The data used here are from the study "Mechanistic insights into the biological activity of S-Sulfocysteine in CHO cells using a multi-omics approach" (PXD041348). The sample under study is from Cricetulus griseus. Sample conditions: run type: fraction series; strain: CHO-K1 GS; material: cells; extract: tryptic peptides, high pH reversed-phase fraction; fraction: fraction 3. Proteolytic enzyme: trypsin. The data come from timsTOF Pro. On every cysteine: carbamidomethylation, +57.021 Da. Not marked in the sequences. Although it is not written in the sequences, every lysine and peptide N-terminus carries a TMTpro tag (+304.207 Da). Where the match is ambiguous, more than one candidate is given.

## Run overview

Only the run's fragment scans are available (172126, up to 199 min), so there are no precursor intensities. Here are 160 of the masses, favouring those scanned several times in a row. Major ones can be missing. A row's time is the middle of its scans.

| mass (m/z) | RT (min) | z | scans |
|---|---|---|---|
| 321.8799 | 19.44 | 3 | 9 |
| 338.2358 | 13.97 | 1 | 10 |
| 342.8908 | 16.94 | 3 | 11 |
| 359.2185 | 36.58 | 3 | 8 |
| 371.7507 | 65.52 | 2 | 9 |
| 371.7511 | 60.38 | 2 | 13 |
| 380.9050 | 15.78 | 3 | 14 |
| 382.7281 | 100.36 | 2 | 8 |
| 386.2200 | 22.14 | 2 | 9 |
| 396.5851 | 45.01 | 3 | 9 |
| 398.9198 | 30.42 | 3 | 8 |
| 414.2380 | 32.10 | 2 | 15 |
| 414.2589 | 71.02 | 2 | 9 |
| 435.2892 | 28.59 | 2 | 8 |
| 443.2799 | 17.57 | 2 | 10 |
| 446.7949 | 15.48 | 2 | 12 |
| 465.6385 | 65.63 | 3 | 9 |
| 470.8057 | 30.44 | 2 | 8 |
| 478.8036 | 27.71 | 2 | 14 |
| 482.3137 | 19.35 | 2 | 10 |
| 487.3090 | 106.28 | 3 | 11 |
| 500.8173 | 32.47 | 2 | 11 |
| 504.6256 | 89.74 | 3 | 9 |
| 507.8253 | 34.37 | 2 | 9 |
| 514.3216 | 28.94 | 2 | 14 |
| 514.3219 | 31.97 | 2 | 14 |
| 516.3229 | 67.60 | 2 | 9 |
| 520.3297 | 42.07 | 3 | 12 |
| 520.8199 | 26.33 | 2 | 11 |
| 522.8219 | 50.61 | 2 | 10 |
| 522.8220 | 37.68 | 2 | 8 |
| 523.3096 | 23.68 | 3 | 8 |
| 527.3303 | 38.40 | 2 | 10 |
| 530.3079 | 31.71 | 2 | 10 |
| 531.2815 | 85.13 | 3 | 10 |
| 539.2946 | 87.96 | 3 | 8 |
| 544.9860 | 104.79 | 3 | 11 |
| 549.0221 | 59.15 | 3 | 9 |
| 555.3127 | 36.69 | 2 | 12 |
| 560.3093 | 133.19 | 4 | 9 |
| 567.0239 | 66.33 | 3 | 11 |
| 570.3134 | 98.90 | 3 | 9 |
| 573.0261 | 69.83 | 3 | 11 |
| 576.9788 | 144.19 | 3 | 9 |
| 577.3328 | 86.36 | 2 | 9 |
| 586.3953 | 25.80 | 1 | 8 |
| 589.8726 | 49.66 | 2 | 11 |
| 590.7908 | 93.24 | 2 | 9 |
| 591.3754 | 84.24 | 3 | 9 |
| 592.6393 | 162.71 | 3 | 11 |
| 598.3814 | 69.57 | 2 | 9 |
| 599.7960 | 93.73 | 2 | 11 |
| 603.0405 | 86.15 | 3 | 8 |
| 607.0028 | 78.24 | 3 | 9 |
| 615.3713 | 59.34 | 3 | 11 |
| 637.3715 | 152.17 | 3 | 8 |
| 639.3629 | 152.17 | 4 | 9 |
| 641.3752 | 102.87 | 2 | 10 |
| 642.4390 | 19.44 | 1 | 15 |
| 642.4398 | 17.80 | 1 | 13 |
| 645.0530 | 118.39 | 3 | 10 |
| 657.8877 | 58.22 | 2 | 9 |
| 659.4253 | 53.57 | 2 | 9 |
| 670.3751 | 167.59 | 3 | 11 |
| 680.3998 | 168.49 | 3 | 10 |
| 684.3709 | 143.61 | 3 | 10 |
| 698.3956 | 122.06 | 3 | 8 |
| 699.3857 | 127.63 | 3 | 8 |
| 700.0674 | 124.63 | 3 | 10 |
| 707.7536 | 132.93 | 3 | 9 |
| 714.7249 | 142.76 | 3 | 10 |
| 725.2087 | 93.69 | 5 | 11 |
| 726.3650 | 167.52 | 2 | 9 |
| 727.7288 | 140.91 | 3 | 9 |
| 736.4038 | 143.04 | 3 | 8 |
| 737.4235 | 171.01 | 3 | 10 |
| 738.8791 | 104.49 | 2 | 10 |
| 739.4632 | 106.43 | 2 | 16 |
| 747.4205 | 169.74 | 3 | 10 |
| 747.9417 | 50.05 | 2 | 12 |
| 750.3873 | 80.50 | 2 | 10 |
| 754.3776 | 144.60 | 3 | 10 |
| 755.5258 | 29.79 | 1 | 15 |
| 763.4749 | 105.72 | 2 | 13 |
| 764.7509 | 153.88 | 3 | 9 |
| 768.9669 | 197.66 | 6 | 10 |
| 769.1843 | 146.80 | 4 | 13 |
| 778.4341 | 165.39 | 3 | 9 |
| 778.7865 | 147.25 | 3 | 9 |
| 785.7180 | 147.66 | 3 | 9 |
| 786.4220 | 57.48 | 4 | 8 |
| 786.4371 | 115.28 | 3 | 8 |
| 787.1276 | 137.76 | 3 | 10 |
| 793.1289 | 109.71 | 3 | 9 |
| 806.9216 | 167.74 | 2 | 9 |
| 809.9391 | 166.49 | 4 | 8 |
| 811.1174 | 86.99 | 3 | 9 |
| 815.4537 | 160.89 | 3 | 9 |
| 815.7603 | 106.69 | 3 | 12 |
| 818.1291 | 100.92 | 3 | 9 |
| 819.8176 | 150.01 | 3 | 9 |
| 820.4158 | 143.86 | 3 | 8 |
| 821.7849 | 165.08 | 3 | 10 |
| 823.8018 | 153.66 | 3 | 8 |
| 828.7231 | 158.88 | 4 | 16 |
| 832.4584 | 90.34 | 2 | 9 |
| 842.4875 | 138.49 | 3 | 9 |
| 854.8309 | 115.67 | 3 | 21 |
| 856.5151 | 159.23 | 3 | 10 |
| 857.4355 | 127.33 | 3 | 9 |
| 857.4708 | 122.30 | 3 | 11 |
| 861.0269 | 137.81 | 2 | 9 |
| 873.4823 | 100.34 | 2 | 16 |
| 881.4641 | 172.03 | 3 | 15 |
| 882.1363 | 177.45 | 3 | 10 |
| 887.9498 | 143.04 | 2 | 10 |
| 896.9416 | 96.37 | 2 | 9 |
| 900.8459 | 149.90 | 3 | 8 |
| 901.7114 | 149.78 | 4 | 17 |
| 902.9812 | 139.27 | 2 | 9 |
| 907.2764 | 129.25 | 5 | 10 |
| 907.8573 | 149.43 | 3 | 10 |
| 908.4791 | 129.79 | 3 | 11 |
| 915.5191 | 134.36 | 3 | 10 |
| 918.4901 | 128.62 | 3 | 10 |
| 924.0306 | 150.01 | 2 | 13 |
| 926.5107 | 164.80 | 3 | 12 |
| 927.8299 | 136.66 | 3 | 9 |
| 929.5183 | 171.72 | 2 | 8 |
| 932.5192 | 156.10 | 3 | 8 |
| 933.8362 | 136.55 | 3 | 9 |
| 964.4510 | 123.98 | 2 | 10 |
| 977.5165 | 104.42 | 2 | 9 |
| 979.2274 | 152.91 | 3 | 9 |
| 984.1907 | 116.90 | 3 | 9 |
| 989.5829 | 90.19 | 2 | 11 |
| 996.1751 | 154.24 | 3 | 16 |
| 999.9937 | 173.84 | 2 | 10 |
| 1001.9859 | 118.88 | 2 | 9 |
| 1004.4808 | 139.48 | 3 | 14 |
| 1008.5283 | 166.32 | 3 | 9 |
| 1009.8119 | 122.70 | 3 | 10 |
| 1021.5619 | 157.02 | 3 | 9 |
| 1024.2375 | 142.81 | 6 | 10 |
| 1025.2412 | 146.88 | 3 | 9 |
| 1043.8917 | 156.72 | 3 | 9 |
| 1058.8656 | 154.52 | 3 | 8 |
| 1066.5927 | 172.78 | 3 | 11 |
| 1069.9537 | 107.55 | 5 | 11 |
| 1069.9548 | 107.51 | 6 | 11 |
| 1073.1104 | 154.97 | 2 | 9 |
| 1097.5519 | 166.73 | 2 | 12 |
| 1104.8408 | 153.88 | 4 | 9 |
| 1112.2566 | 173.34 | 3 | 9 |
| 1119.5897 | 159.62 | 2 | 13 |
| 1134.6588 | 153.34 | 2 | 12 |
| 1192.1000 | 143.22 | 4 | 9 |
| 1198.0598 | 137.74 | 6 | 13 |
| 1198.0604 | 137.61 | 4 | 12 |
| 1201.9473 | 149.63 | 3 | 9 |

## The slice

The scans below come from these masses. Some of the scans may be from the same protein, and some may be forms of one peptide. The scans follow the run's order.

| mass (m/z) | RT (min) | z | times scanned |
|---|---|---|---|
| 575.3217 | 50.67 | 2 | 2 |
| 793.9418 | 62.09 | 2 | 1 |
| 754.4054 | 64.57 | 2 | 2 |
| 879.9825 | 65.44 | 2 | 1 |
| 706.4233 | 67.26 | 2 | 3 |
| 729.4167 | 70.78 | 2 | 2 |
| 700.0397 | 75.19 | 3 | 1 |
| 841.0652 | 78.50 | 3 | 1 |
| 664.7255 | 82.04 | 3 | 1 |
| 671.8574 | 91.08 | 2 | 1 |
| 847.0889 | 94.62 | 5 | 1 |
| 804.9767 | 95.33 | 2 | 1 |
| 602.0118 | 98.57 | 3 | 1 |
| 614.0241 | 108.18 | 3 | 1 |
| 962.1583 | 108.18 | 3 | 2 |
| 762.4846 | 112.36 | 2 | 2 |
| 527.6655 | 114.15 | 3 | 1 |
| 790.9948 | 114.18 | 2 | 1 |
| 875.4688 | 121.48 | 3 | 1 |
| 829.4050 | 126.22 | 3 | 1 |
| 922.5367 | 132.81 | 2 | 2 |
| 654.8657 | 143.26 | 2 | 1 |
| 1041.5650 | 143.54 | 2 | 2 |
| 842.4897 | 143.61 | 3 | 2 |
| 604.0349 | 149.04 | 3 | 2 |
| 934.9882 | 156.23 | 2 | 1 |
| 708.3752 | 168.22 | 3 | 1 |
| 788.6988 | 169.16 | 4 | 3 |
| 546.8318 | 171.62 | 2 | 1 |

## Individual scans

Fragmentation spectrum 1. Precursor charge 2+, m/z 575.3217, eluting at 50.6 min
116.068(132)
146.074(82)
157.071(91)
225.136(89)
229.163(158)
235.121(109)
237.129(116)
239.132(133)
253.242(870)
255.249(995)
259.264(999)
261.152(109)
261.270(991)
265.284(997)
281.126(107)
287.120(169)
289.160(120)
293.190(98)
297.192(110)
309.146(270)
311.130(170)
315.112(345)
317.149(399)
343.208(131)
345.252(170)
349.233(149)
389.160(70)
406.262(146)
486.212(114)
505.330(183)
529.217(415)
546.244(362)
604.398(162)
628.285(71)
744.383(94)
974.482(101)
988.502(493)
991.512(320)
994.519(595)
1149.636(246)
Assignments: 529.217 -> y5-NH3, 546.244 -> y5, 1149.636 -> p, 505.330 -> b2, 604.398 -> b3, 406.262 -> b1, 744.383 -> y7, 628.285 -> y6-NH3
Rank 1: TVVPGCGR - 90%
From: Tetraspanin (Cd151, A0A061IBK7)

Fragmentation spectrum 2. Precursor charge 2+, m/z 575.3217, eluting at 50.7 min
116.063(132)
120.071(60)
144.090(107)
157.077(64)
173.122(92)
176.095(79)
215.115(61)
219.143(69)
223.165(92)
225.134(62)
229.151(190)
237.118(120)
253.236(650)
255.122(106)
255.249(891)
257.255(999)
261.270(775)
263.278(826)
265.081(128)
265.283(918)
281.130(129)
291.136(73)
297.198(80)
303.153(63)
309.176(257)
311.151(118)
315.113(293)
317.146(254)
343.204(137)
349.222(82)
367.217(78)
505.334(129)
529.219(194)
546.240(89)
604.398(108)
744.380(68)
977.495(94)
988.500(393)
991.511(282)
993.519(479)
Same precursor as scan 1 and at about the same time. Shared peaks include that scan's b2, b3, y5 and y7.
Assignments: 529.219 -> y5-NH3, 505.334 -> b2, 604.398 -> b3, 546.240 -> y5, 744.380 -> y7, 215.115 -> y2-NH3
Rank 1: TVVPGCGR - 90%
From: Tetraspanin (Cd151, A0A061IBK7)

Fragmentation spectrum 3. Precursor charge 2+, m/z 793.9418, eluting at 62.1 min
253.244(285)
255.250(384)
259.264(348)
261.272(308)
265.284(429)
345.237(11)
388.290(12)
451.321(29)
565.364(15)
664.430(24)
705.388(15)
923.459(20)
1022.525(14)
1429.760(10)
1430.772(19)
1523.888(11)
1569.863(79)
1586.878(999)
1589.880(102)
Assignments: 1586.878 -> p, 451.321 -> y1, 664.430 -> y3, 923.459 -> b7, 565.364 -> y2, 705.388 -> b5, 1022.525 -> b8
Rank 1: ASGNASMVNK - 90%
From: Coatomer subunit beta' (Copb2, A0A8C2L9G7)

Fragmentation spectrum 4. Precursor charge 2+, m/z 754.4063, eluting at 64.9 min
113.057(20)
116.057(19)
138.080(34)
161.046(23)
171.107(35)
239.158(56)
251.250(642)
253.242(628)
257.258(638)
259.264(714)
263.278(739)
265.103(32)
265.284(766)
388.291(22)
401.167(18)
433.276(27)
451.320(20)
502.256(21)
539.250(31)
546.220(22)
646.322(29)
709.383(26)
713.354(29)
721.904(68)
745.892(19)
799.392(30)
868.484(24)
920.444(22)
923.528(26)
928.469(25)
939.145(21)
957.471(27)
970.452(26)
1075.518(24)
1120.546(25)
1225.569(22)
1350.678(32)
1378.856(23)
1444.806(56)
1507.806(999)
Assignments: 1507.806 -> p, 433.276 -> b1, 970.452 -> b5, 709.383 -> b3, 928.469 -> y5, 451.320 -> y1, 745.892 -> p-NH3++
Rank 1: QFETCSK - 90%
From: Dedicator of cytokinesis protein 9 isoform X2 (Dock9, A0A9J7EY50)

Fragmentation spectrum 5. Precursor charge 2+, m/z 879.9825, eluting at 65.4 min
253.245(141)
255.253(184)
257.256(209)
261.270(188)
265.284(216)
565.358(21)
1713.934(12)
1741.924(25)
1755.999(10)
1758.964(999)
Assignments: 1758.964 -> p, 565.358 -> y2
Rank 1: ATASGNASMVNK - 60%; or anything else - 40%
From: Coatomer subunit beta' (Copb2, A0A8C2L9G7), if the peptide is right

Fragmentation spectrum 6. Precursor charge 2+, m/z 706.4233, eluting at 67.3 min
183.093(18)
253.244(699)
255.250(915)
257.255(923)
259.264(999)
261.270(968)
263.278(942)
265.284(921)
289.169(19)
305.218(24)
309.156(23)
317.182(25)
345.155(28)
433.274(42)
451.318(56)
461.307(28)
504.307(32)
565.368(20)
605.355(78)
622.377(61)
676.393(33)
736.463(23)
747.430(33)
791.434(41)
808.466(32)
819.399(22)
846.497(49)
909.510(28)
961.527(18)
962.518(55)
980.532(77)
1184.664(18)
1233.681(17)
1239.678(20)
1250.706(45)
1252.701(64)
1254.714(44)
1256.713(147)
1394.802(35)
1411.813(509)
Assignments: 451.318 -> y1, 846.497 -> b6, 747.430 -> b5, 676.393 -> b4, 461.307 -> b2, 961.527 -> b7
Rank 1: GVTNAVDK - 90%
From: Tetraspanin (Cd151, A0A061IBK7)
Probable second peptide in the scan: QATWGNK (2+), giving 504.307 -> b2, 605.355 -> b3, 791.434 -> b4, 808.466 -> y4, 909.510 -> y5

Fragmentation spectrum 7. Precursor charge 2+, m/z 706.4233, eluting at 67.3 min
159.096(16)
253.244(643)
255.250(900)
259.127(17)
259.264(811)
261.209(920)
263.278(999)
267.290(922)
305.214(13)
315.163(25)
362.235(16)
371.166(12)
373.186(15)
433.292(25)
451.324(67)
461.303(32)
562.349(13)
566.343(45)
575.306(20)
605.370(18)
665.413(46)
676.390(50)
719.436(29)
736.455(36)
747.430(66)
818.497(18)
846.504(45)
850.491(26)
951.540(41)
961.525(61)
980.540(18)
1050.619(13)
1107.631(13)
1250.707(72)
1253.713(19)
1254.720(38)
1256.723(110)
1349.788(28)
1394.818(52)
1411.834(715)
The same precursor as scan 6 and at about the same time. Recurring here: that scan's b2, b4, b5, b6, b7 and y1.
Assignments: 1411.834 -> p, 451.324 -> y1, 747.430 -> b5, 961.525 -> b7, 676.390 -> b4, 665.413 -> y3, 566.343 -> y2, 846.504 -> b6, 951.540 -> y6, 736.455 -> y4, 461.303 -> b2, 719.436 -> a5, 850.491 -> y5, 362.235 -> b1, 562.349 -> b3, 1050.619 -> y7, 305.214 -> tag ion
Rank 1: GVTNAVDK - 90%
From: Tetraspanin (Cd151, A0A061IBK7)

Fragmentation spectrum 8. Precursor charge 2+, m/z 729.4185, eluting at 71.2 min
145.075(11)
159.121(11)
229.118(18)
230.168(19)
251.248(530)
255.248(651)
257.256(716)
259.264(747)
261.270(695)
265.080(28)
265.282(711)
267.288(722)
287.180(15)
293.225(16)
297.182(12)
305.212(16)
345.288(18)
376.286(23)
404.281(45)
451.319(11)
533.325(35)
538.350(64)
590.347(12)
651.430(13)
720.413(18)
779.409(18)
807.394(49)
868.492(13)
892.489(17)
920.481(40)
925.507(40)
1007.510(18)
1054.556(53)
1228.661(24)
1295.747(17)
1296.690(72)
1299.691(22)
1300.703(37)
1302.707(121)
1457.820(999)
Assignments: 1457.820 -> p, 538.350 -> y2, 1054.556 -> y7, 807.394 -> b5, 404.281 -> b1, 920.481 -> b6, 925.507 -> y6, 533.325 -> b2, 376.286 -> a1, 1007.510 -> b7, 720.413 -> p-H2O++, 892.489 -> a6, 305.212 -> tag ion, 868.492 -> y5, 651.430 -> y3, 590.347 -> b3, 451.319 -> y1
Rank 1: VEGGCISK - 90%
From: Tetraspanin (Cd151, A0A061IBK7)

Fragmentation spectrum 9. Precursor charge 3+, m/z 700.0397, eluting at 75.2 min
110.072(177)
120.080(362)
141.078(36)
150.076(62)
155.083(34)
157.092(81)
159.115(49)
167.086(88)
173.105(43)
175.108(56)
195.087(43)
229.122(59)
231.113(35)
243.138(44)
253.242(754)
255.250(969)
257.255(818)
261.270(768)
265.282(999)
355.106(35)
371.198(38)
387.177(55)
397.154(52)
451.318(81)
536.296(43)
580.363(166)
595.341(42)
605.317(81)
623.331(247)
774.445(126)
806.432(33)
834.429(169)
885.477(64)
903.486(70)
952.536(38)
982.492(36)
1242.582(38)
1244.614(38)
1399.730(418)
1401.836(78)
Assignments: 120.080 -> immonium F, 623.331 -> b4, 110.072 -> immonium H, 834.429 -> b6, 580.363 -> y2, 774.445 -> y4, 451.318 -> y1, 605.317 -> b4-H2O, 903.486 -> y5, 885.477 -> y5-H2O, 536.296 -> b3, 595.341 -> a4, 806.432 -> a6
Rank 1: GSSSPNFTLEGHEK - 99%
From: Coatomer subunit beta' (Copb2, A0A8C2L9G7)

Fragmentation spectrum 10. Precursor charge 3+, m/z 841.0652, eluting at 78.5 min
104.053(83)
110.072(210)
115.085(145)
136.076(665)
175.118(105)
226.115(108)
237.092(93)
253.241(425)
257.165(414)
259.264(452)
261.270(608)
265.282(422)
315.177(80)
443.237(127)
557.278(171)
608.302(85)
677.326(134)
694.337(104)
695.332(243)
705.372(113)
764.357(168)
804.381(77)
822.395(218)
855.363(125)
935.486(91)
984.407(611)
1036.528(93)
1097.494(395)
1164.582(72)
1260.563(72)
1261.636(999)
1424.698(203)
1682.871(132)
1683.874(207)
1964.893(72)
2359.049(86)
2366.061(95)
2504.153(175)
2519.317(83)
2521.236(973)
Assignments: 1261.636 -> y11, 136.076 -> immonium Y, 984.407 -> b6, 1097.494 -> b7, 695.332 -> b4, 822.395 -> y7, 110.072 -> immonium H, 1424.698 -> y12, 557.278 -> y5, 677.326 -> b4-H2O, 443.237 -> y4, 855.363 -> b5, 175.118 -> y1, 694.337 -> y6, 1036.528 -> y9, 935.486 -> y8, 608.302 -> b3, 104.053 -> immonium M, 1164.582 -> y10, 1964.893 -> b14, 1260.563 -> b8
Rank 1: DMGSCEIYPQTIQHNPNGR - 99%
From: Coatomer subunit beta' (Copb2, A0A8C2L9G7)

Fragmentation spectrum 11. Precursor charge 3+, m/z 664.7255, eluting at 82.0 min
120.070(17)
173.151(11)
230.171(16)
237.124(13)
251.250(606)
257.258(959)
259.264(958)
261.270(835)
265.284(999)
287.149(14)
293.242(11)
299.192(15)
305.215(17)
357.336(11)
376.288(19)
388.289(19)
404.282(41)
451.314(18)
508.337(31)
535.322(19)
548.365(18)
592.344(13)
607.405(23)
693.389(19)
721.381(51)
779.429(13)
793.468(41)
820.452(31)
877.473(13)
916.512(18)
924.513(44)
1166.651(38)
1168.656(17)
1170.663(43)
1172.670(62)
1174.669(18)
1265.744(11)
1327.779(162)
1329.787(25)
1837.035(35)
Assignments: 451.314 -> y1, 305.215 -> tag ion
Rank 1: ENLKDTMTK - 60%; or anything else - 40%
From: Tetraspanin (Cd151, A0A061IBK7), if the peptide is right
Probable second peptide in the scan: VMGEVGK (2+), giving 535.322 -> b2, 592.344 -> b3, 820.452 -> b5, 877.473 -> b6, 924.513 -> y6

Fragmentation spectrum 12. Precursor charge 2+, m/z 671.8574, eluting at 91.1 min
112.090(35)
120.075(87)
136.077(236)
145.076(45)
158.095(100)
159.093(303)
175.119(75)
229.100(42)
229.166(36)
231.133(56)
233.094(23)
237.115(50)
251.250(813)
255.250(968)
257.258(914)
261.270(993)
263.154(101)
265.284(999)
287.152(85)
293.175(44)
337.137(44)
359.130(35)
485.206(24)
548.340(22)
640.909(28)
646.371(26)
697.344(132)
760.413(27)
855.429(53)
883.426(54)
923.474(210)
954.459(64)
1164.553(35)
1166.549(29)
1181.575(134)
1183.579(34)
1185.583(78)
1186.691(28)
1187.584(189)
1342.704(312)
Assignments: 1342.704 -> p, 159.093 -> immonium W, 136.077 -> immonium Y, 923.474 -> y7, 697.344 -> b3, 158.095 -> y1-NH3, 175.119 -> y1, 954.459 -> b5, 883.426 -> b4, 855.429 -> a4, 760.413 -> y6, 646.371 -> y5
Rank 1: DYNWAITR - 99%
From: Receptor-type tyrosine-protein phosphatase alpha (I79_005039, G3H444)

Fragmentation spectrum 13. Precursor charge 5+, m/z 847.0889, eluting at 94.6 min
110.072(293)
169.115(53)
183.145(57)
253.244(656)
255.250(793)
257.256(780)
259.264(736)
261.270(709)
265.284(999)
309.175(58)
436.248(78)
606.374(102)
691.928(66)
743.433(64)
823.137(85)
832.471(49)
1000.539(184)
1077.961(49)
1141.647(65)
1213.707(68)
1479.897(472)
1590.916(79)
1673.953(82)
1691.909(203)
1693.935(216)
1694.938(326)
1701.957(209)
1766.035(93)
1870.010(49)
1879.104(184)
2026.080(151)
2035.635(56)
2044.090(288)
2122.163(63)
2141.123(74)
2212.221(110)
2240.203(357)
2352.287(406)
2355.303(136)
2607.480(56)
Assignments: 1479.897 -> y7, 2240.203 -> b16, 110.072 -> immonium H, 2044.090 -> b14, 1701.957 -> b10, 1879.104 -> y11, 1000.539 -> b6, 2026.080 -> b14-H2O, 2212.221 -> a16, 606.374 -> b3, 1766.035 -> y10, 1590.916 -> y8-NH3, 436.248 -> b5++, 2141.123 -> b15, 691.928 -> y6++, 743.433 -> b4, 1077.961 -> y22+++, 1870.010 -> b12
Rank 1: TTVHQEPDGKPASSPVILASQPIQKEEK - 90%
From: Coatomer subunit beta' (Copb2, A0A8C2L9G7)

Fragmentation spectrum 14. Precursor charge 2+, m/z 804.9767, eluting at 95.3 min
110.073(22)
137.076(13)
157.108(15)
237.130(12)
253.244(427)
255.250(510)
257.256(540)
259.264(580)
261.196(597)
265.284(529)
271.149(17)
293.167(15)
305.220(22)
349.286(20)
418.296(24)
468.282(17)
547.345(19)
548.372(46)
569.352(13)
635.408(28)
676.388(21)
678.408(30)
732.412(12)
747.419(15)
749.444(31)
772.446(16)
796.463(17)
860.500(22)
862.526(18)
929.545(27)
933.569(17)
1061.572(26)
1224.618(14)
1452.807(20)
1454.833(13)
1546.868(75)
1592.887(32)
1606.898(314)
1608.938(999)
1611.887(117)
Assignments: 1608.938 -> p, 548.372 -> y2, 749.444 -> y4, 635.408 -> y3, 1061.572 -> b7, 418.296 -> b1, 860.500 -> b5, 676.388 -> b3, 547.345 -> b2, 862.526 -> y5, 933.569 -> y6, 796.463 -> p-NH3++, 747.419 -> b4, 732.412 -> y4-NH3
Rank 1: IEEALNSPK - 90%
From: Receptor-type tyrosine-protein phosphatase alpha (I79_005039, G3H444)

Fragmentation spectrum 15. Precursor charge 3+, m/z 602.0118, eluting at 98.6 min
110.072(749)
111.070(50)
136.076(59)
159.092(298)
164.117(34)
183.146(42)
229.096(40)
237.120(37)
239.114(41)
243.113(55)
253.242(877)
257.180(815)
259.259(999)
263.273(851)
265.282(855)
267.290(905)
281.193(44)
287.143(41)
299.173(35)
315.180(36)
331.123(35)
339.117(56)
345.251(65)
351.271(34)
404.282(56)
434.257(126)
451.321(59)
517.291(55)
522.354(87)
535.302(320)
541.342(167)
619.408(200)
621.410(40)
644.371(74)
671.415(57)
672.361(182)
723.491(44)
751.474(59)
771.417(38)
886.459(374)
Assignments: 110.072 -> immonium H, 886.459 -> b5, 535.302 -> b2, 159.092 -> immonium W, 619.408 -> y3, 672.361 -> b3, 434.257 -> b1, 522.354 -> y2, 644.371 -> a3, 451.321 -> y1, 517.291 -> b2-H2O, 771.417 -> b4
Rank 1: ETHVDLWPAK - 99%
From: Coatomer subunit beta' (Copb2, A0A8C2L9G7)

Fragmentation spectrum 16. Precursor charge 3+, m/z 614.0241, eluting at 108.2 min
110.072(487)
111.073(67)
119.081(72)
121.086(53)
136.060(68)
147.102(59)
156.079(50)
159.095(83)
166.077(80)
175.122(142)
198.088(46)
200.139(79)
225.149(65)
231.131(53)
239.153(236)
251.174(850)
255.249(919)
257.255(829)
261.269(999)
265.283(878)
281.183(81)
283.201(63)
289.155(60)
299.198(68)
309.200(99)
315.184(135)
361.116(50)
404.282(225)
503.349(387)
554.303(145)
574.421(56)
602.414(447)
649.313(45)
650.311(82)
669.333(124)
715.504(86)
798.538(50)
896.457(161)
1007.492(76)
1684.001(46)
Assignments: 110.072 -> immonium H, 602.414 -> b3, 503.349 -> b2, 404.282 -> b1, 896.457 -> y7, 554.303 -> y4, 175.122 -> y1, 669.333 -> y5, 715.504 -> b4, 1007.492 -> y8-NH3, 574.421 -> a3, 798.538 -> b5-H2O
Rank 1: VVVITQNIDELHR - 99%
From: NAD-dependent protein deacylase sirtuin-5, mitochondrial (Sirt5, A0A8C2LSF5)

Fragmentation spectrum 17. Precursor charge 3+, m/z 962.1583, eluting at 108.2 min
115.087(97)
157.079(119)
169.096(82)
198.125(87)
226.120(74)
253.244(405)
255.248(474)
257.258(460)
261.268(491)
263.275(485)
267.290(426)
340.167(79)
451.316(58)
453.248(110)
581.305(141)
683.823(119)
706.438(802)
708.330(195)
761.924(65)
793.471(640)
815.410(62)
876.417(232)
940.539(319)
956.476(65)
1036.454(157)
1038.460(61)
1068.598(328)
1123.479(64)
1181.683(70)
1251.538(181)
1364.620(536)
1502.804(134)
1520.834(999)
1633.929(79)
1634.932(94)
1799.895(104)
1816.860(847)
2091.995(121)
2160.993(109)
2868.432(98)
Assignments: 1520.834 -> y11, 1816.860 -> b13, 706.438 -> y4, 793.471 -> y5, 1364.620 -> b9, 1068.598 -> y7, 940.539 -> y6, 876.417 -> b5, 708.330 -> b3, 1251.538 -> b8, 1036.454 -> b6, 581.305 -> internal-PQNIQ, 2091.995 -> b15, 2160.993 -> b16-H2O, 1634.932 -> y12 iso1, 198.125 -> internal-PQ-CO, 169.096 -> internal-PA, 1633.929 -> y12, 226.120 -> internal-PQ, 1181.683 -> y8, 956.476 -> p-NH3+++, 1123.479 -> b7, 451.316 -> y1
Rank 1: ENCPACSQLPQNIQFSPSAK - 99%
From: NEDD8-activating enzyme E1 catalytic subunit (Uba3, A0A8C2MVW7)

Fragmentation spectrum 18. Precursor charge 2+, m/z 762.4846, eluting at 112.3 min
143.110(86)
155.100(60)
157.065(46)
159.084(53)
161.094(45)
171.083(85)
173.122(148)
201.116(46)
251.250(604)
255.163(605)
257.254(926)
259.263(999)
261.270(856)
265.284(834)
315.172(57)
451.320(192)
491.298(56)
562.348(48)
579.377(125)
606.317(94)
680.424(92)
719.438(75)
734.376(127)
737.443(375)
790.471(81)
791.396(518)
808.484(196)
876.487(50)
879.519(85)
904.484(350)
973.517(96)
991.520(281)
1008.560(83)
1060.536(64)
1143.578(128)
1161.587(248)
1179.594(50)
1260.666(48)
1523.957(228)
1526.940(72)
Assignments: no ion series assigned
Rank 1: no reliable match
Several fragments fit a peptide of similar m/z: WDQGLSSTVEAAGTQK (3+), giving 451.320 -> y1, 579.377 -> y2, 606.317 -> b2, 680.424 -> y3, 734.376 -> b3, 737.443 -> y4, 791.396 -> b4, 808.484 -> y5, 879.519 -> y6, 904.484 -> b5, 991.520 -> b6, 1008.560 -> y7, 1179.594 -> b8

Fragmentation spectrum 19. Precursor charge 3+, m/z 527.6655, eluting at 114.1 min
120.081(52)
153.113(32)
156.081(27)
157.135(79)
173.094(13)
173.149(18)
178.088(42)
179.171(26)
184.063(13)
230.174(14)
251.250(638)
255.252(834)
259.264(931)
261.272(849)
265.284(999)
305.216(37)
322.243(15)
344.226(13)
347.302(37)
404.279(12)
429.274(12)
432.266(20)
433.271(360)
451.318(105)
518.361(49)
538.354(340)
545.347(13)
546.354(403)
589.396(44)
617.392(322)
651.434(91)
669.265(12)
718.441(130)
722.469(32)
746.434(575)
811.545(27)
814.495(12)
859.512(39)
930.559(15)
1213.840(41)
Assignments: 746.434 -> b4, 546.354 -> b2, 433.271 -> b1, 538.354 -> y2, 617.392 -> b3, 718.441 -> a4, 451.318 -> y1, 651.434 -> y3, 518.361 -> a2, 589.396 -> a3, 859.512 -> b5, 305.216 -> tag ion, 722.469 -> y4, 930.559 -> b6
Rank 1: QLAELAISK - 99%
From: Coatomer subunit beta' (Copb2, A0A8C2L9G7)

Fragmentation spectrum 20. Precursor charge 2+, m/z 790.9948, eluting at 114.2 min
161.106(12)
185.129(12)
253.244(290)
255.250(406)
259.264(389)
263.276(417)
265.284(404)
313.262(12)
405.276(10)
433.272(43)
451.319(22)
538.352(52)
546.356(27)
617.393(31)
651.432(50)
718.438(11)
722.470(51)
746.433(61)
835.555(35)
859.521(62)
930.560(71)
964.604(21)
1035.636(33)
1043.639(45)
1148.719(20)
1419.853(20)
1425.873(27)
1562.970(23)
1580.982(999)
The same neutral mass as scan 19, in a different charge state and at about the same time. Shared peaks include scan 19's b3, b4, b5, b6, y1, y2, y3 and y4.
Assignments: 1580.982 -> p, 930.560 -> b6, 859.521 -> b5, 746.433 -> b4, 538.352 -> y2, 722.470 -> y4, 651.432 -> y3, 1043.639 -> b7, 433.272 -> b1, 835.555 -> y5, 1035.636 -> y7, 617.393 -> b3, 546.356 -> b2, 451.319 -> y1, 964.604 -> y6, 1148.719 -> y8, 718.438 -> a4, 405.276 -> a1
Rank 1: QLAELAISK - 99%
From: Coatomer subunit beta' (Copb2, A0A8C2L9G7)

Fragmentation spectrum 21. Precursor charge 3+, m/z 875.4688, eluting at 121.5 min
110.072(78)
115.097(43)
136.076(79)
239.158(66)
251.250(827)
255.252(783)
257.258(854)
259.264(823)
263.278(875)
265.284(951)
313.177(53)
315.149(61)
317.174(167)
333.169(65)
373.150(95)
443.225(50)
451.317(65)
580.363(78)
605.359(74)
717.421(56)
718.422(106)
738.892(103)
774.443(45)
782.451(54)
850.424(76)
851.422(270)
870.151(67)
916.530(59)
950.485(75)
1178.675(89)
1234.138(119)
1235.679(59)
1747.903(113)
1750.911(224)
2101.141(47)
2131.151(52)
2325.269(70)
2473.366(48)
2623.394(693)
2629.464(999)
Compared with scan 9, this peptide measures about 526.29 Da heavier. The peaks in common include that scan's y1, y2 and y4.
Assignments: 718.422 -> b3, 110.072 -> immonium H, 580.363 -> y2, 451.317 -> y1, 717.421 -> y3, 774.443 -> y4
Rank 1: VWQLGSSSPNFTLEGHEK - 90%
From: Coatomer subunit beta' (Copb2, A0A8C2L9G7)

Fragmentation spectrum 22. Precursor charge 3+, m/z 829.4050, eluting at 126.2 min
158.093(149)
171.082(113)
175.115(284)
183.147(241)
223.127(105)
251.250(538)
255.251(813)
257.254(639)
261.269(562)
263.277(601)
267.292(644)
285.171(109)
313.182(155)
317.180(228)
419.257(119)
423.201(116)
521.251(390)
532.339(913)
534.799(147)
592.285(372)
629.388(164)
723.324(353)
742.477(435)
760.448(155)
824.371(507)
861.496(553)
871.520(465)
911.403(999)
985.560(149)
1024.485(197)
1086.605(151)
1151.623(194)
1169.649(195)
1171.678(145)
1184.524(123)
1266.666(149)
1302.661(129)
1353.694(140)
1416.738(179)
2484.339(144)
Assignments: 911.403 -> y8, 532.339 -> b2, 824.371 -> y7, 871.520 -> b5, 742.477 -> b4, 521.251 -> y4, 592.285 -> y5, 723.324 -> y6, 1024.485 -> y9, 1169.649 -> b8-H2O, 629.388 -> b3, 1086.605 -> b7, 985.560 -> b6, 158.093 -> y1-NH3, 1184.524 -> y10, 419.257 -> b1
Rank 1: NLPIENTTDCLSTMASVCR - 99%
From: CYFIP-related Rac1 interactor B isoform X1 (LOC103162975, A0A9J7K1S0)

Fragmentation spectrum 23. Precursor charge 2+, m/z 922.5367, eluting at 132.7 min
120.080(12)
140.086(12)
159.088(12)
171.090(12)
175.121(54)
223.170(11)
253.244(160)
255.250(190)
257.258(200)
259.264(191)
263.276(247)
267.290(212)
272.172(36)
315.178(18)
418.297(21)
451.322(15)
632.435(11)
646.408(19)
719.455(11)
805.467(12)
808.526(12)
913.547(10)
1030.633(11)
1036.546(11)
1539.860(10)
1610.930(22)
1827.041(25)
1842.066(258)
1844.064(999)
Assignments: 1844.064 -> p, 418.297 -> b1, 451.322 -> y1, 808.526 -> y4, 632.435 -> b3, 719.455 -> b4, 1036.546 -> b7, 913.547 -> p-H2O++
Rank 1: ILTSSDDMLIK - 85%; or anything else - 15%
From: Coatomer subunit beta' (Copb2, A0A8C2L9G7)

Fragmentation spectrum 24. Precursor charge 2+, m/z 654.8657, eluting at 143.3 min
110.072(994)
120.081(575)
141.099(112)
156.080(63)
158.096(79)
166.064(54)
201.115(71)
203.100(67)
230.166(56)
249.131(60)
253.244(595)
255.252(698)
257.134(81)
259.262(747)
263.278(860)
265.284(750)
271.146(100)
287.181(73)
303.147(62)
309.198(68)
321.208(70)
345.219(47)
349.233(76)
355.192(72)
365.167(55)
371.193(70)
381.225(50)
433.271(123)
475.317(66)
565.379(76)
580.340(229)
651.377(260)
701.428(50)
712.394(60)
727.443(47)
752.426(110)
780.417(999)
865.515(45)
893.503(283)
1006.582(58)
Assignments: 780.417 -> b4, 110.072 -> immonium H, 120.081 -> immonium F, 893.503 -> b5, 651.377 -> b3, 580.340 -> b2, 433.271 -> b1, 752.426 -> a4, 303.147 -> y2, 1006.582 -> b6
Rank 1: QFAEILHF - 98%
From: CYFIP-related Rac1 interactor B isoform X1 (LOC103162975, A0A9J7K1S0)

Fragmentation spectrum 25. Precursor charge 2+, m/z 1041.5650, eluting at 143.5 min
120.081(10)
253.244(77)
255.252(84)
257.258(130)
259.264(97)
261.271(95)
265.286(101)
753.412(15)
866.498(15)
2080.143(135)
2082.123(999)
Assignments: 2082.123 -> p, 866.498 -> b5, 753.412 -> b4
Rank 1: YLGDLTPLQESCLIR - 60%; or anything else - 40%
From: SEC14-like protein 1 (H671_7g18401, A0A061HWL2), if the peptide is right

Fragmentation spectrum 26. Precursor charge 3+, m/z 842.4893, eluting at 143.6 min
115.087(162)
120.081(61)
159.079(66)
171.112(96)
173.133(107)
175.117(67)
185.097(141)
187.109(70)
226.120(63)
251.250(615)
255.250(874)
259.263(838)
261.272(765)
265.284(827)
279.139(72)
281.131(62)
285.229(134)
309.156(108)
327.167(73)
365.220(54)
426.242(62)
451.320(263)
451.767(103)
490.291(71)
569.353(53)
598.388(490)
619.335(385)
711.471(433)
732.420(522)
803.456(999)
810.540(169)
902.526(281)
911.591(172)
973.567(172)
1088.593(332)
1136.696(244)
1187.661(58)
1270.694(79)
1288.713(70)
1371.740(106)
Assignments: 803.456 -> b5, 732.420 -> b4, 598.388 -> y2, 711.471 -> y3, 619.335 -> b3, 1088.593 -> b8, 902.526 -> b6, 451.320 -> y1, 1136.696 -> y7, 973.567 -> b7, 911.591 -> y5, 810.540 -> y4, 309.156 -> internal-TPQ-H2O, 1371.740 -> b11-H2O, 171.112 -> internal-AV, 1270.694 -> b10-H2O, 327.167 -> internal-TPQ, 490.291 -> b2, 1288.713 -> b10, 226.120 -> internal-PQ, 120.081 -> immonium F, 1187.661 -> b9
Rank 1: GQELAVADVTTPQTVLFK - 99%
From: NEDD8-activating enzyme E1 catalytic subunit (Uba3, A0A8C2MVW7)

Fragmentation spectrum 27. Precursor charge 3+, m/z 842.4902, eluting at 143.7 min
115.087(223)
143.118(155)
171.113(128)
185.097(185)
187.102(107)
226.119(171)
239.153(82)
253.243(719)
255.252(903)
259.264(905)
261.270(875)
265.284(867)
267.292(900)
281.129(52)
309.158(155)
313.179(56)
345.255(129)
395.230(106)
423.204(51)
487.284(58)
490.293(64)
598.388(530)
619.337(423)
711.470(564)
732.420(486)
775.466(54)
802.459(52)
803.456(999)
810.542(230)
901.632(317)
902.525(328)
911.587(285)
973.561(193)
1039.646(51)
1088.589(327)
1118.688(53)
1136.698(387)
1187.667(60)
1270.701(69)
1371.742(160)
The same precursor as scan 26 and at about the same time. Shared peaks include scan 26's b7, b8, b9, y2, y3, y4, y5 and y7.
Assignments: 803.456 -> b5, 711.470 -> y3, 598.388 -> y2, 732.420 -> b4, 619.337 -> b3, 1136.698 -> y7, 902.525 -> b6, 1088.589 -> b8, 911.587 -> y5, 810.542 -> y4, 973.561 -> b7, 226.119 -> internal-PQ, 1371.742 -> b11-H2O, 143.118 -> internal-AV-CO, 171.113 -> internal-AV, 1270.701 -> b10-H2O, 490.293 -> b2, 1187.667 -> b9, 775.466 -> a5, 1118.688 -> y7-H2O, 1039.646 -> y6
Rank 1: GQELAVADVTTPQTVLFK - 99%
From: NEDD8-activating enzyme E1 catalytic subunit (Uba3, A0A8C2MVW7)

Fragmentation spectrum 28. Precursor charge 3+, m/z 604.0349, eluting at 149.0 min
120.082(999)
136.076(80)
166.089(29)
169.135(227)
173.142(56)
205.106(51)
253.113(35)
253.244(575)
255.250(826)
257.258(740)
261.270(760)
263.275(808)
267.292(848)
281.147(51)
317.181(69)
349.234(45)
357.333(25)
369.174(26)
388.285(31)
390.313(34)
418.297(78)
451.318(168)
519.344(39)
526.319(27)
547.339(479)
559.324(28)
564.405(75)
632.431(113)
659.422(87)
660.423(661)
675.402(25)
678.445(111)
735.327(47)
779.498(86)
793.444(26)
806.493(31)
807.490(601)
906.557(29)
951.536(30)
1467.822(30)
Assignments: 120.082 -> immonium F, 660.423 -> b3, 807.490 -> b4, 547.339 -> b2, 451.318 -> y1, 632.431 -> a3, 678.445 -> y3, 779.498 -> a4, 418.297 -> b1, 564.405 -> y2, 519.344 -> a2, 906.557 -> y5
Rank 1: LEIFPVENLK - 95%
From: AP-4 complex subunit epsilon (A0A8C2MY12)

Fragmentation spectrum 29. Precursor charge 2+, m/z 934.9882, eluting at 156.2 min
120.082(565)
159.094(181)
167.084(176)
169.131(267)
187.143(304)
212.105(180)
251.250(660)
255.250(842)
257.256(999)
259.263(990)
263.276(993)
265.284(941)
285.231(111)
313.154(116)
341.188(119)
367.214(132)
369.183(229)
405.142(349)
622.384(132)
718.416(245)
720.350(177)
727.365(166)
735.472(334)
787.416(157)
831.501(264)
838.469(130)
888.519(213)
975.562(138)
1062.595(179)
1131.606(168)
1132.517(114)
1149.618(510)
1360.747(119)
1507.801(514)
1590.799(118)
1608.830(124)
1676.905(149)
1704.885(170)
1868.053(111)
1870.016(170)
Assignments: 120.082 -> immonium F, 1507.801 -> b11, 1149.618 -> b8, 831.501 -> b4, 718.416 -> b3, 888.519 -> b5, 159.094 -> immonium W, 1062.595 -> b7, 720.350 -> y6, 1704.885 -> b13-NH3, 1131.606 -> b8-H2O, 975.562 -> b6, 1608.830 -> b12, 1590.799 -> b12-H2O
Rank 1: VWQLGSSSPNFTLE - 99%
From: Coatomer subunit beta' (Copb2, A0A8C2L9G7)

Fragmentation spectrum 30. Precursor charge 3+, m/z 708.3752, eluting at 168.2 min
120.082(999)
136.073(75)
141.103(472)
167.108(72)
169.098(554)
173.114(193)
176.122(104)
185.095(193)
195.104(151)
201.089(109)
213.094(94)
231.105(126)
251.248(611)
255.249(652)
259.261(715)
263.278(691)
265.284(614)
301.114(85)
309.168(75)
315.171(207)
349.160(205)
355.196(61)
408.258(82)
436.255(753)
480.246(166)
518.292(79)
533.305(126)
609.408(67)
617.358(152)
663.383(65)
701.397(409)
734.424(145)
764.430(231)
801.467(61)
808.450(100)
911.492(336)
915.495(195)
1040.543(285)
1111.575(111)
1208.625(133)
Assignments: 120.082 -> immonium F, 436.255 -> b1, 701.397 -> b4, 911.492 -> y7, 1040.543 -> y8, 764.430 -> y6, 915.495 -> b6, 480.246 -> internal-PPAVD, 617.358 -> y5, 1208.625 -> y10, 533.305 -> b2, 1111.575 -> y9, 408.258 -> a1, 518.292 -> y4
Rank 1: MPPAVDPAEFFVLTER - 99%
From: Receptor-type tyrosine-protein phosphatase alpha (I79_005039, G3H444)

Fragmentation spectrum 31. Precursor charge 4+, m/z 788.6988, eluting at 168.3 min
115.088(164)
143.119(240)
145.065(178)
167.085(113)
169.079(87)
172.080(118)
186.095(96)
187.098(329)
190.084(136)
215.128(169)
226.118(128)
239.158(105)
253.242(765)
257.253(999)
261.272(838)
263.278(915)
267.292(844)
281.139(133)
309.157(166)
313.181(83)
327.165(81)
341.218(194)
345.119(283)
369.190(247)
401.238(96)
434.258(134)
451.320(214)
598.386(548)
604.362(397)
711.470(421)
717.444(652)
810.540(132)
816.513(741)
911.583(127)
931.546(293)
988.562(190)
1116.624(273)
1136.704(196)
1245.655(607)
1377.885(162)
Relative to scan 27, the neutral mass is about 626.32 Da heavier. Recurring here: scan 27's y2, y3, y4, y5 and y7. Shifted by that mass: scan 27's b2 to 1116.624 (b8 here), b3 to 1245.655 (b9 here).
Assignments: 816.513 -> b5, 717.444 -> b4, 1245.655 -> b9, 598.386 -> y2, 711.470 -> y3, 604.362 -> b3, 931.546 -> b6, 1116.624 -> b8, 451.320 -> y1, 1136.704 -> y7, 988.562 -> b7, 309.157 -> internal-TPQ-H2O, 434.258 -> b1, 810.540 -> y4, 911.583 -> y5, 327.165 -> internal-TPQ
Rank 1: ELGLVDGQELAVADVTTPQTVLFK - 99%
From: NEDD8-activating enzyme E1 catalytic subunit (Uba3, A0A8C2MVW7)

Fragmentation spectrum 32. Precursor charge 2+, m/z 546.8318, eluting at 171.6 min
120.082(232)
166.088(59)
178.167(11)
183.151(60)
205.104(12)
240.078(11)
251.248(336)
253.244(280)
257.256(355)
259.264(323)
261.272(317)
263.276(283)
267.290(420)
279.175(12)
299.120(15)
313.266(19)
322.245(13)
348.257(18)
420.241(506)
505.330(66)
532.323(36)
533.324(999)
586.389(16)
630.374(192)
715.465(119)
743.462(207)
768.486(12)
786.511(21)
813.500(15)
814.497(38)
Assignments: 533.324 -> b2, 420.241 -> b1, 120.082 -> immonium F, 743.462 -> b4, 630.374 -> b3, 715.465 -> a4, 505.330 -> a2, 166.088 -> y1, 814.497 -> b5
Rank 1: DLPLALF - 99%
From: Ribokinase (Rbks, A0A8C2MLU1)

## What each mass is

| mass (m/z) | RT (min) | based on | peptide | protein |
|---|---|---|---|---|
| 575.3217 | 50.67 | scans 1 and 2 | TVVPGCGR | Cd151 |
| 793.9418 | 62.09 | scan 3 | ASGNASMVNK | Copb2 |
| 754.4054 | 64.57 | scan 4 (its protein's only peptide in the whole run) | QFETCSK | Dock9 (rests on one peptide) |
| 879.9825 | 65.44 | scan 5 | ATASGNASMVNK (uncertain) | Copb2, if the peptide is right |
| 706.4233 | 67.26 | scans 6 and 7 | GVTNAVDK | Cd151 |
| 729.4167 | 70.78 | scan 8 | VEGGCISK | Cd151 |
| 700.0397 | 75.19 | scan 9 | GSSSPNFTLEGHEK | Copb2 |
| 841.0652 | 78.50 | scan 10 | DMGSCEIYPQTIQHNPNGR | Copb2 |
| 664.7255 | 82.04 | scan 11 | ENLKDTMTK (uncertain) | Cd151, if the peptide is right |
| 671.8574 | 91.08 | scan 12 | DYNWAITR | Receptor-type tyrosine-protein phosphatase alpha (G3H444) |
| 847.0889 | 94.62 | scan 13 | TTVHQEPDGKPASSPVILASQPIQKEEK | Copb2 |
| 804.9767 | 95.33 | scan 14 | IEEALNSPK | Receptor-type tyrosine-protein phosphatase alpha (G3H444) |
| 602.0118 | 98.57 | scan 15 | ETHVDLWPAK | Copb2 |
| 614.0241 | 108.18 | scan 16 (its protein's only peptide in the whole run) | VVVITQNIDELHR | Sirt5 (rests on one peptide) |
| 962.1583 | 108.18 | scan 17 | ENCPACSQLPQNIQFSPSAK | Uba3 |
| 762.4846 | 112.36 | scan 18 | unknown | - |
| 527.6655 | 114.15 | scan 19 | QLAELAISK | Copb2 |
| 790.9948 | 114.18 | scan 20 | QLAELAISK | Copb2 |
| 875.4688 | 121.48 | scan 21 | VWQLGSSSPNFTLEGHEK | Copb2 |
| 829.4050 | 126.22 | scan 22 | NLPIENTTDCLSTMASVCR | CYFIP-related Rac1 interactor B isoform X1 (A0A9J7K1S0) |
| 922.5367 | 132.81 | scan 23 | ILTSSDDMLIK | Copb2 |
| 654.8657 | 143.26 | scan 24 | QFAEILHF | CYFIP-related Rac1 interactor B isoform X1 (A0A9J7K1S0) |
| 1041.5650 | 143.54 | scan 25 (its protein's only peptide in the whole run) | YLGDLTPLQESCLIR (uncertain) | SEC14-like protein 1 (A0A061HWL2), if the peptide is right (rests on one peptide) |
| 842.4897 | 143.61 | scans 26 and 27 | GQELAVADVTTPQTVLFK | Uba3 |
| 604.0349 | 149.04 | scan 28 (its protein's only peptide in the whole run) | LEIFPVENLK | AP-4 complex subunit epsilon (A0A8C2MY12) (rests on one peptide) |
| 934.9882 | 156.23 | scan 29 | VWQLGSSSPNFTLE | Copb2 |
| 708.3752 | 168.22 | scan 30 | MPPAVDPAEFFVLTER | Receptor-type tyrosine-protein phosphatase alpha (G3H444) |
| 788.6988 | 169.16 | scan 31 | ELGLVDGQELAVADVTTPQTVLFK | Uba3 |
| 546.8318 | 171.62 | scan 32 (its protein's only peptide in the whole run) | DLPLALF | Rbks (rests on one peptide) |

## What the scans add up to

- Scans 1, 2, 6, 7 and 8: 3 peptides of Tetraspanin (Cd151, A0A061IBK7). These scans cover residues 141-148, 187-194 and 204-211 of its 253 residues. Scan 11 may belong here too.
- Scans 3, 9, 10, 13, 15, 19, 20, 21, 23 and 29: 9 peptides of Coatomer subunit beta' (Copb2, A0A8C2L9G7). These scans cover residues 114-124, 169-186, 347-365, 672-680, 705-714, 813-822 and 847-874 of its 905 residues. Scan 5 may belong here too.
- Scans 12, 14 and 30: 3 peptides of Receptor-type tyrosine-protein phosphatase alpha (I79_005039, G3H444). These scans cover residues 918-933 and 1051-1067 of its 1074 residues.
- Scans 17, 26, 27 and 31: 3 peptides of NEDD8-activating enzyme E1 catalytic subunit (Uba3, A0A8C2MVW7). These scans cover residues 362-381 and 435-458 of its 462 residues.
- Scans 22 and 24: 2 peptides of CYFIP-related Rac1 interactor B isoform X1 (LOC103162975, A0A9J7K1S0). These scans cover residues 217-224 and 300-318 of its 410 residues.